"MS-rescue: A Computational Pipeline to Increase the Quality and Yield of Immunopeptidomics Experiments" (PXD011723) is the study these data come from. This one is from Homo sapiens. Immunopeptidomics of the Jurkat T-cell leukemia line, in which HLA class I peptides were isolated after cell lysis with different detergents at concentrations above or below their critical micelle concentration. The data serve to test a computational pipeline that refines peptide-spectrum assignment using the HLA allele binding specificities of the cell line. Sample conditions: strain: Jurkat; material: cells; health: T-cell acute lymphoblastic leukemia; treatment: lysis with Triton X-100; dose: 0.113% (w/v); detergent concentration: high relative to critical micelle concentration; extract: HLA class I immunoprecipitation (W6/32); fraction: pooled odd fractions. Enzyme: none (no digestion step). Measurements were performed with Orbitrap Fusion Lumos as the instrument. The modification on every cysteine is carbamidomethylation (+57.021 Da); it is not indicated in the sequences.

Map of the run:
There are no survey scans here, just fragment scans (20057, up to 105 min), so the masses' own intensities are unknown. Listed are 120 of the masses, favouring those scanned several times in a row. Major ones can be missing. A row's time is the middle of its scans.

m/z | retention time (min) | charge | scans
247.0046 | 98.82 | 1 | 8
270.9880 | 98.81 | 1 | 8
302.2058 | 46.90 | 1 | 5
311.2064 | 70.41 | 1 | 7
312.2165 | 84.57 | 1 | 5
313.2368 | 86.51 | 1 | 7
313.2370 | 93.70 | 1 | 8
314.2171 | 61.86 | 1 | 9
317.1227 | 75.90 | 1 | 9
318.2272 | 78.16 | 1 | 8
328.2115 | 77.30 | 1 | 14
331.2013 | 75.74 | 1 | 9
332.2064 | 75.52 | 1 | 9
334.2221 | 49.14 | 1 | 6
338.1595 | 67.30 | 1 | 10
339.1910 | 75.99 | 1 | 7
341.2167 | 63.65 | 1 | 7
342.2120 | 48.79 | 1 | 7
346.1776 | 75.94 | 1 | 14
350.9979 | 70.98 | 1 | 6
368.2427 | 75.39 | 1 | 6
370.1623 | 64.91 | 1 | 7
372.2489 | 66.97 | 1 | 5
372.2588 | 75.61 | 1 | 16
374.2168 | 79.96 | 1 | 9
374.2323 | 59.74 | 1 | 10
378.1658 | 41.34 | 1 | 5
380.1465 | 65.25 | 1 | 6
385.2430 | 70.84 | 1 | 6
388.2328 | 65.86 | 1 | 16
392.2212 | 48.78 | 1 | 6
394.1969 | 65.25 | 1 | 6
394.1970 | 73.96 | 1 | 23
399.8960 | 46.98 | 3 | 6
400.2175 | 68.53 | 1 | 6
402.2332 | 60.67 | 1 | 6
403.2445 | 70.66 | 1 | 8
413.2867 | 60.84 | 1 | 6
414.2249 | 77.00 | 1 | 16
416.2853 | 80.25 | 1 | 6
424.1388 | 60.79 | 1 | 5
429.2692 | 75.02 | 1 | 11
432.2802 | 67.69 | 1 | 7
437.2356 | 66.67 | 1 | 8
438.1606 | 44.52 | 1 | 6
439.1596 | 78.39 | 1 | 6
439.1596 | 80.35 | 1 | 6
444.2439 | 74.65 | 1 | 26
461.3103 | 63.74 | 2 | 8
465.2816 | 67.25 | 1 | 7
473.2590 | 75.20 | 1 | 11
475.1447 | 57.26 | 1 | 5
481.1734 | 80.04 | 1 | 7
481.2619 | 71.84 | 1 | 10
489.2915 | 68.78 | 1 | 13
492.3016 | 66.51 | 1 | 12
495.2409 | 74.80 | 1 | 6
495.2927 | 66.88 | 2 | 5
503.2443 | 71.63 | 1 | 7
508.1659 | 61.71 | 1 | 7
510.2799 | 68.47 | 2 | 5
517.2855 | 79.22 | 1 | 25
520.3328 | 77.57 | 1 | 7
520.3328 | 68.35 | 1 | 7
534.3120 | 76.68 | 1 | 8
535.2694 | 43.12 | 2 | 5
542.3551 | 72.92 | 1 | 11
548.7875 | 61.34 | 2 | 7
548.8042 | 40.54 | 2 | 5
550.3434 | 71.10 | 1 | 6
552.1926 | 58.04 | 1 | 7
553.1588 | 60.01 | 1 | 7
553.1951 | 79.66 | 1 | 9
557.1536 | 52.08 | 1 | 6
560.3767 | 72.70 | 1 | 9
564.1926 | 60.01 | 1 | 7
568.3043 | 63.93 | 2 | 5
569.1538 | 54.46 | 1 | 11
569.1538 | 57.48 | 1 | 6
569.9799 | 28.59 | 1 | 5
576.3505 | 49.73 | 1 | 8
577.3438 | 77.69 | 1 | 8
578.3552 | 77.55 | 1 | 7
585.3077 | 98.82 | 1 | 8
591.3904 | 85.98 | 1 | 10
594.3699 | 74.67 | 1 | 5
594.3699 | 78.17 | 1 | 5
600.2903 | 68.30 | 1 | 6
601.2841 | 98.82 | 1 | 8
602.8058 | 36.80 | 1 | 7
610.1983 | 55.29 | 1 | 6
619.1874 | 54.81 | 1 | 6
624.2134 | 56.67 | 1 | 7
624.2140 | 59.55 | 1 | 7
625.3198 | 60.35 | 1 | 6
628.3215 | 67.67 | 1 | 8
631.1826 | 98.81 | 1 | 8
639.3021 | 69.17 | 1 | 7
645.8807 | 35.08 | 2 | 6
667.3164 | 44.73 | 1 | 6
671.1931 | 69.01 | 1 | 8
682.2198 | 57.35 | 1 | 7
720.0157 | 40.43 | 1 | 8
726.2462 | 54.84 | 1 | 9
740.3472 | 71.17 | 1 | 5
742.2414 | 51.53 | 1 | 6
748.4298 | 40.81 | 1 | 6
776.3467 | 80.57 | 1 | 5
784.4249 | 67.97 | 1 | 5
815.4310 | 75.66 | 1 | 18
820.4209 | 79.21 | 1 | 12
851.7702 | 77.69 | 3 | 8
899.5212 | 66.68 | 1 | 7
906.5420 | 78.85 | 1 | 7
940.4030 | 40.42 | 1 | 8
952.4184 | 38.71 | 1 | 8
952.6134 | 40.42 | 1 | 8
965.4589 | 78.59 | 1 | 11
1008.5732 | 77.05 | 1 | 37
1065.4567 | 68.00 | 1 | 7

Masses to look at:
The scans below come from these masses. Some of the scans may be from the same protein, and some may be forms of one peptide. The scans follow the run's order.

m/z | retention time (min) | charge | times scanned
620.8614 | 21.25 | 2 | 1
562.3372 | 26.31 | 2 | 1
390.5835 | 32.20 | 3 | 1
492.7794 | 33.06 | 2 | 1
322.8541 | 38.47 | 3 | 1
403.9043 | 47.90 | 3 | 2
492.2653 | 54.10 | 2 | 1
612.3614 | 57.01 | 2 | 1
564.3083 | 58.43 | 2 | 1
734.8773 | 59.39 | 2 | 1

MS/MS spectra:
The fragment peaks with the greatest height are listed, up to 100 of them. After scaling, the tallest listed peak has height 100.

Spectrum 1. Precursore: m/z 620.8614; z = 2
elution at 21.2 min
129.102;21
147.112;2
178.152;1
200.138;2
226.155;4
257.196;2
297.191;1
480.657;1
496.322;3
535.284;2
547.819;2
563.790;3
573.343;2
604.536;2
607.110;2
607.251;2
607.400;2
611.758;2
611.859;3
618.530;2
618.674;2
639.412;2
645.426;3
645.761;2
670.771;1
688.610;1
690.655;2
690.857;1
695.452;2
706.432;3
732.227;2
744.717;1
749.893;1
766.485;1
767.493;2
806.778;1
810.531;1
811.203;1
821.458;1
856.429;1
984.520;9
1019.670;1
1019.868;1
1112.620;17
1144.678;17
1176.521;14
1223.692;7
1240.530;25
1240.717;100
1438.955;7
Labelled peaks: 147.112 [y1 +K], 706.432 [y5], 821.458 [y6 +D], 984.520 [y7 +Y], 1112.620 [y8 +K], 257.196 [b2 +KK], 535.284 [b4 +YD], 129.102 [y1-H2O], 611.859 [parent-H2O 2+], 1240.717 [parent]
Putative peptide: KKYDKFRQK
Confidence: highly likely, 90%
Alternative assignments: -
Protein: Ras association domain-containing protein 5 (RASSF5, Q8WWW0)

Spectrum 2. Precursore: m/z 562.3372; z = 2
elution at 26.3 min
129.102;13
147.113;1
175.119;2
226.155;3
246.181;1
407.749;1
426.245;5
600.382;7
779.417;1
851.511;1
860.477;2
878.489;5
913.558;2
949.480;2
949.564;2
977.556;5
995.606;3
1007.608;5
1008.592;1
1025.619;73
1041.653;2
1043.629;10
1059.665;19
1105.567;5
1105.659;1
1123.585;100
Labelled peaks: 147.113 [y1 +K], 246.181 [y2 +V], 779.417 [b6], 878.489 [b7 +V], 977.556 [b8 +V], 129.102 [y1-H2O], 860.477 [b7-H2O], 913.558 [b8-CH4SO], 949.564 [a8]
Putative peptide: RIYAM[Oxidation]KVVK
Confidence: highly likely, 90%
Alternative assignments: -
Protein: Protein kinase C iota type (PRKCI, P41743)

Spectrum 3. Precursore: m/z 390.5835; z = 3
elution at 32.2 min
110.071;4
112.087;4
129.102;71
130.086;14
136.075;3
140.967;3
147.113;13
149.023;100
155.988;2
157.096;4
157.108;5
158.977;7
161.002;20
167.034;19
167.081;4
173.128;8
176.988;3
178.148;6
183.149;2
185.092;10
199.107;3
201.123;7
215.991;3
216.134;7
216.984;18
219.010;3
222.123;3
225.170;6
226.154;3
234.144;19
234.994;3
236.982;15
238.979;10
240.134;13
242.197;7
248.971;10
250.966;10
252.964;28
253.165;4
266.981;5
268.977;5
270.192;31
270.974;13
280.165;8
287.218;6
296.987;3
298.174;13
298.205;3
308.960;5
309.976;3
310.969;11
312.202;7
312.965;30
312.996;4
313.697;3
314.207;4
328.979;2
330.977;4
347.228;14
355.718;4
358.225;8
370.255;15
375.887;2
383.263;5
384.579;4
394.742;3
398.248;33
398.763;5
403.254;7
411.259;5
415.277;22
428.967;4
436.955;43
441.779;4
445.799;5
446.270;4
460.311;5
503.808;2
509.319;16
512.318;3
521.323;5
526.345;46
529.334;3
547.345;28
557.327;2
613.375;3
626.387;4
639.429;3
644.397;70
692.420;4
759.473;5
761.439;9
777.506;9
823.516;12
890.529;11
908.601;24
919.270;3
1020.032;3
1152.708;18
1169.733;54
Labelled peaks: 147.113 [y1 +K], 234.144 [y2 +S], 347.228 [y3 +L], 460.311 [y4 +L], 547.345 [y5 +S], 644.397 [y6 +P], 270.192 [b2 +RL], 398.248 [b3 +Q], 526.345 [b4 +K], 312.202 [b5 2+ +P], 355.718 [b6 2+ +S], 823.516 [b7 +L], 512.318 [b9 2+ +LS], 129.102 [y1-H2O], 130.086 [y1-NH3], 216.134 [y2-H2O], 529.334 [y5-H2O], 626.387 [y6-H2O], 313.697 [y6-H2O 2+], 253.165 [b2-NH3], 509.319 [b4-NH3], 692.420 [b6-H2O], 403.254 [b7-H2O 2+], 503.808 [b9-NH3 2+], 242.197 [a2], 370.255 [a3], 384.579 [parent-H2O 3+], 1169.733 [parent], 280.165 [internal PSL-H2O], 298.174 [internal PSL], 314.207 [internal SLL], 411.259 [internal PSLL], 112.087 [imm R-NH3]
Putative peptide: RLQKPSLLSK
Confidence: almost certain, 99%
Alternative assignments: -
Protein: Serine/threonine-protein kinase SIK2 (SIK2, Q9H0K1)

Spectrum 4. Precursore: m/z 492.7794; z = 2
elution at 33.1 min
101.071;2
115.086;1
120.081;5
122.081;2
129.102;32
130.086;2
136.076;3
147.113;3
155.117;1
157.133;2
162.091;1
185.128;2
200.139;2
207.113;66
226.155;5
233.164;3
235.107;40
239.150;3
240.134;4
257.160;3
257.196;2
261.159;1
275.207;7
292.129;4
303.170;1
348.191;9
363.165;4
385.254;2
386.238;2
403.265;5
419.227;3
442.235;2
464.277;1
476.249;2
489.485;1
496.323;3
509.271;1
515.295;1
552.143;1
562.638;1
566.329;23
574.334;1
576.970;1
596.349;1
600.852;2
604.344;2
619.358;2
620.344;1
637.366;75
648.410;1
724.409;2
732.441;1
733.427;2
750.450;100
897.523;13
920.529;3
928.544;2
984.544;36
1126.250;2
Labelled peaks: 147.113 [y1 +K], 275.207 [y2 +K], 403.265 [y3 +Q], 566.329 [y4 +Y], 637.366 [y5 +A], 750.450 [y6 +I], 897.523 [y7 +F], 235.107 [b2 +SF], 348.191 [b3 +I], 419.227 [b4 +A], 129.102 [y1-H2O], 130.086 [y1-NH3], 257.196 [y2-H2O], 385.254 [y3-H2O], 386.238 [y3-NH3], 620.344 [y5-NH3], 733.427 [y6-NH3], 207.113 [a2], 984.544 [parent], 157.133 [internal IA-CO], 185.128 [internal IA], 233.164 [internal FI-CO], 257.160 [internal QK], 261.159 [internal FI], 292.129 [internal YQ], 363.165 [internal AYQ], 476.249 [internal IAYQ], 101.071 [imm Q], 120.081 [imm F], 136.076 [imm Y]
Putative peptide: SFIAYQKK
Confidence: almost certain, 99%
Alternative assignments: -
Protein: CD99 antigen (CD99, P14209)

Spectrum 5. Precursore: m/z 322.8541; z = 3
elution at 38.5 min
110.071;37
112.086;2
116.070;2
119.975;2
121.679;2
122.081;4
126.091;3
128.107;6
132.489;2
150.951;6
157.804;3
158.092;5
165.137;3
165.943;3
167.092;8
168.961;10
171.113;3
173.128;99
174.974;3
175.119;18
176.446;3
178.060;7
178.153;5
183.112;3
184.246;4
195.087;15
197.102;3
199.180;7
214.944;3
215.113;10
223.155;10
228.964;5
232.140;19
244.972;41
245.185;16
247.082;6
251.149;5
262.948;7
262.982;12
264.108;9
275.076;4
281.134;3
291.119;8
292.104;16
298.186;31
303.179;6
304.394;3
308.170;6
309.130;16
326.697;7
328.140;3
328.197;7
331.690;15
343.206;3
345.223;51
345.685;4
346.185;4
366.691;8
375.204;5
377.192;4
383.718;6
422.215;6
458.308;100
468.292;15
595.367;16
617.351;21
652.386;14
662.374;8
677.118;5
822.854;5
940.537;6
Labelled peaks: 175.119 [y1 +R], 232.140 [y2 +G], 345.223 [y3 +L], 458.308 [y4 +L], 595.367 [y5 +H], 298.186 [y5 2+], 652.386 [y6 +G], 326.697 [y6 2+], 383.718 [y7 2+ +N], 158.092 [y1-NH3], 215.113 [y2-NH3], 328.197 [y3-NH3], 375.204 [y7-NH3 2+], 183.112 [b2-H2O], 173.128 [a2], 167.092 [internal GH-CO], 171.113 [internal LG], 195.087 [internal GH], 223.155 [internal HL-CO], 251.149 [internal HL], 308.170 [internal GHL], 309.130 [internal NGH], 422.215 [internal LNGH], 110.071 [imm H], 112.086 [imm R-NH3]
Putative peptide: SLNGHLLGR
Confidence: almost certain, 99%
Alternative assignments: -
Protein: Apoptotic protease-activating factor 1 (APAF1, O14727)

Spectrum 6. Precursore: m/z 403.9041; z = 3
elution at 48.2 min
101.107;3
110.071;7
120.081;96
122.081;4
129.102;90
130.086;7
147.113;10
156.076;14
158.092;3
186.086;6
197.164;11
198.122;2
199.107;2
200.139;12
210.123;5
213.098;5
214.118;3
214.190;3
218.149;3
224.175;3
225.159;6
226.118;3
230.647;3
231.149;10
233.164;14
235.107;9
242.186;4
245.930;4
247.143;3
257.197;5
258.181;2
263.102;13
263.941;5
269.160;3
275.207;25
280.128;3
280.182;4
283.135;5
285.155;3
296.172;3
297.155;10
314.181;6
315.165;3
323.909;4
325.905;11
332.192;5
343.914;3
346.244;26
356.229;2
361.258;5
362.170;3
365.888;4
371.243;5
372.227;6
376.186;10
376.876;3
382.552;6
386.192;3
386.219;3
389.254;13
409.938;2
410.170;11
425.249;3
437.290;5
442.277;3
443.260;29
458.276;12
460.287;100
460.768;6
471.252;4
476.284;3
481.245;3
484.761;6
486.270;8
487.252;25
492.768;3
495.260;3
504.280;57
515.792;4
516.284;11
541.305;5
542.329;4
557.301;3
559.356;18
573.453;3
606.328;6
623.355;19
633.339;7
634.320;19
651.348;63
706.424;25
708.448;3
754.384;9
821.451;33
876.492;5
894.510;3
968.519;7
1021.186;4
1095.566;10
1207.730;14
Labelled peaks: 147.113 [y1 +K], 275.207 [y2 +K], 346.244 [y3 +A], 460.287 [y4 +N], 230.647 [y4 2+], 559.356 [y5 +V], 280.182 [y5 2+], 706.424 [y6 +F], 821.451 [y7 +D], 968.519 [y8 +F], 484.761 [y8 2+], 541.305 [y9 2+ +L], 242.186 [b2 +KL], 389.254 [b3 +F], 504.280 [b4 +D], 651.348 [b5 +F], 129.102 [y1-H2O], 130.086 [y1-NH3], 257.197 [y2-H2O], 258.181 [y2-NH3], 442.277 [y4-H2O], 443.260 [y4-NH3], 542.329 [y5-NH3], 224.175 [b2-H2O], 225.159 [b2-NH3], 371.243 [b3-H2O], 372.227 [b3-NH3], 486.270 [b4-H2O], 487.252 [b4-NH3], 633.339 [b5-H2O], 634.320 [b5-NH3], 101.107 [a1], 214.190 [a2], 361.258 [a3], 476.284 [a4], 623.355 [a5], 158.092 [internal NA-CO], 186.086 [internal NA], 200.139 [internal AK], 214.118 [internal VN], 235.107 [internal FD-CO], 247.143 [internal FV], 263.102 [internal FD], 285.155 [internal VNA], 314.181 [internal NAK], 362.170 [internal DFV], 376.186 [internal LFD], 410.170 [internal FDF], 120.081 [imm F]
Putative peptide: KLFDFVNAKK
Confidence: almost certain, 99%
Alternative assignments: -
Protein: FACT complex subunit SSRP1 (SSRP1, Q08945)

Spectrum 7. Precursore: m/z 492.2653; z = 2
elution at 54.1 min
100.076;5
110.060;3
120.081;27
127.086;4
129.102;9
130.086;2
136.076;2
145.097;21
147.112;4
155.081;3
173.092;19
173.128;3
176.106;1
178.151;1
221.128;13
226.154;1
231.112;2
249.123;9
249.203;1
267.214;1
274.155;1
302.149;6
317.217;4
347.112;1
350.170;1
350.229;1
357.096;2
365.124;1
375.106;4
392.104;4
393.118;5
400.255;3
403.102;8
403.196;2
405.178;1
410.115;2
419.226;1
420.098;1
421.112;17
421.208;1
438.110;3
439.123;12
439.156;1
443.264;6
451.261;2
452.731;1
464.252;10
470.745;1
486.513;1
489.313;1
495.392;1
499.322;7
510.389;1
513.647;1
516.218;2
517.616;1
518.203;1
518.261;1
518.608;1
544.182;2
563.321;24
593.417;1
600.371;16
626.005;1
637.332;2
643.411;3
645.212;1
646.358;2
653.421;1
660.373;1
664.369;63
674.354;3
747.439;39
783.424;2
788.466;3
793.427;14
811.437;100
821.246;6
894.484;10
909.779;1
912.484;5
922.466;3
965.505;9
Labelled peaks: 147.112 [y1 +K], 317.217 [y3 +GL], 464.252 [y4 +M[Oxidation]], 563.321 [y5 +V], 664.369 [y6 +T], 811.437 [y7 +F], 912.484 [y8 +T], 173.092 [b2 +AT], 421.208 [b4 +FT], 129.102 [y1-H2O], 130.086 [y1-NH3], 400.255 [y4-CH4SO], 499.322 [y5-CH4SO], 600.371 [y6-CH4SO], 646.358 [y6-H2O], 747.439 [y7-CH4SO], 793.427 [y7-H2O], 155.081 [b2-H2O], 302.149 [b3-H2O], 403.196 [b4-H2O], 145.097 [a2], 221.128 [internal TF-CO], 231.112 [internal TF-H2O], 249.123 [internal TF], 350.170 [internal TFT], 405.178 [internal TVM[Oxidation]G], 120.081 [imm F]
Putative peptide: ATFTVM[Oxidation]GLK
Confidence: almost certain, 99%
Alternative assignments: -
Protein: Peroxisomal membrane protein PMP34 (SLC25A17, O43808)

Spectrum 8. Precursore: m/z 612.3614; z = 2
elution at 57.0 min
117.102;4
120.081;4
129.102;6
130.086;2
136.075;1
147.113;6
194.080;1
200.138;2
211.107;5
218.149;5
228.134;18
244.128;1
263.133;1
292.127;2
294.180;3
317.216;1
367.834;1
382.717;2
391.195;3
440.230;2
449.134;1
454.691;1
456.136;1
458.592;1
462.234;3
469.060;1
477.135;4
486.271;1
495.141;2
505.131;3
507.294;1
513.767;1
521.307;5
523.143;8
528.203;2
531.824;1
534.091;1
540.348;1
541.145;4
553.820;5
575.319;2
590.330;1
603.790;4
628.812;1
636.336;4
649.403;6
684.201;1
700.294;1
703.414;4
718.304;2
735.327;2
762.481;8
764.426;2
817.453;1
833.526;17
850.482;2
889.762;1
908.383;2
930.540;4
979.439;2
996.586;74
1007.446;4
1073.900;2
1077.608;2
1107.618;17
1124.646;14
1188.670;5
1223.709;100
Labelled peaks: none made
Putative peptide: no peptide assigned

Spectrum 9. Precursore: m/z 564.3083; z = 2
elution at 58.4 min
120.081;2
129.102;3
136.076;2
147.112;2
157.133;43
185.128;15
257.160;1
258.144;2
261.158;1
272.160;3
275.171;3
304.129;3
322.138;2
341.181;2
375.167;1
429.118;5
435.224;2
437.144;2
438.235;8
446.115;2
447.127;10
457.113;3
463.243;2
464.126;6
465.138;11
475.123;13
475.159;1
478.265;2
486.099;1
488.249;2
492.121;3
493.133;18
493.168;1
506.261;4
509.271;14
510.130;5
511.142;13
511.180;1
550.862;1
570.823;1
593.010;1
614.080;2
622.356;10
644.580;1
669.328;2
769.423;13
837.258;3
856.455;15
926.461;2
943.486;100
Labelled peaks: 147.112 [y1 +K], 275.171 [y2 +Q], 438.235 [y3 +Y], 509.271 [y4 +A], 622.356 [y5 +I], 769.423 [y6 +F], 856.455 [y7 +S], 943.486 [y8 +S], 185.128 [b2 +AI], 272.160 [b3 +S], 506.261 [b5 +SF], 129.102 [y1-H2O], 257.160 [y2-H2O], 258.144 [y2-NH3], 926.461 [y8-NH3], 463.243 [y8-H2O 2+], 341.181 [b4-H2O], 488.249 [b5-H2O], 157.133 [a2], 478.265 [a5], 261.158 [internal FI], 304.129 [internal SSF-H2O], 322.138 [internal SSF], 435.224 [internal ISSF], 120.081 [imm F], 136.076 [imm Y]
Putative peptide: AISSFIAYQK
Confidence: almost certain, 99%
Alternative assignments: -
Protein: CD99 antigen (CD99, P14209)

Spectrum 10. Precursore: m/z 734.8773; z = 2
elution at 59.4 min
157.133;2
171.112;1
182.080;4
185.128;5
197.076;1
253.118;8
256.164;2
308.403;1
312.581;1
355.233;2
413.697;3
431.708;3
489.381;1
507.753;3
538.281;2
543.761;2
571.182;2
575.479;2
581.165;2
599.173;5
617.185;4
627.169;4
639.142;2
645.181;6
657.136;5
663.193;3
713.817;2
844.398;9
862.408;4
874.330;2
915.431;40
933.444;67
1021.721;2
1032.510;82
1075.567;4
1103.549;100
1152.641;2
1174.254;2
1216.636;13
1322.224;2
Labelled peaks: 182.080 [y1 +Y], 253.118 [y2 +A], 862.408 [b7], 431.708 [b7 2+], 933.444 [b8 +A], 1032.510 [b9 +V], 1103.549 [b10 +A], 1216.636 [b11 +L], 844.398 [b7-H2O], 915.431 [b8-H2O], 507.753 [b9-H2O 2+], 543.761 [b10-NH3 2+], 1152.641 [b11-CH4SO], 157.133 [internal AL-CO], 171.112 [internal AV], 185.128 [internal AL], 256.164 [internal ALA], 355.233 [internal AVAL]
Putative peptide: RLM[Oxidation]NETTAVALAY
Confidence: almost certain, 99%
Alternative assignments: -
Protein: Heat shock 70 kDa protein 4L (HSPA4L, O95757) (or a close relative)

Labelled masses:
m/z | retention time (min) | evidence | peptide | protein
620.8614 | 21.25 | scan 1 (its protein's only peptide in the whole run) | KKYDKFRQK | RASSF5 (rests on one peptide)
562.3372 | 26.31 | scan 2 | RIYAM[Oxidation]KVVK | PRKCI
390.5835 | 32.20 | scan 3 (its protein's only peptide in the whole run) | RLQKPSLLSK | SIK2 (rests on one peptide)
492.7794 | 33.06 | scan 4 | SFIAYQKK | CD99
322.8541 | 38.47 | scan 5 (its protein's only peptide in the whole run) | SLNGHLLGR | APAF1 (rests on one peptide)
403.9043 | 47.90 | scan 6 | KLFDFVNAKK | SSRP1
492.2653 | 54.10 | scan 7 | ATFTVM[Oxidation]GLK | SLC25A17
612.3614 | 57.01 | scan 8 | unknown | -
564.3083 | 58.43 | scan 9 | AISSFIAYQK | CD99
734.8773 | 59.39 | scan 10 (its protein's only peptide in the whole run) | RLM[Oxidation]NETTAVALAY | HSPA4L (or a close relative) (rests on one peptide)

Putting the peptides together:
- Scans 4 and 9: 2 peptides of CD99 antigen (CD99, P14209). These scans cover residues 141-151 of its 185 residues.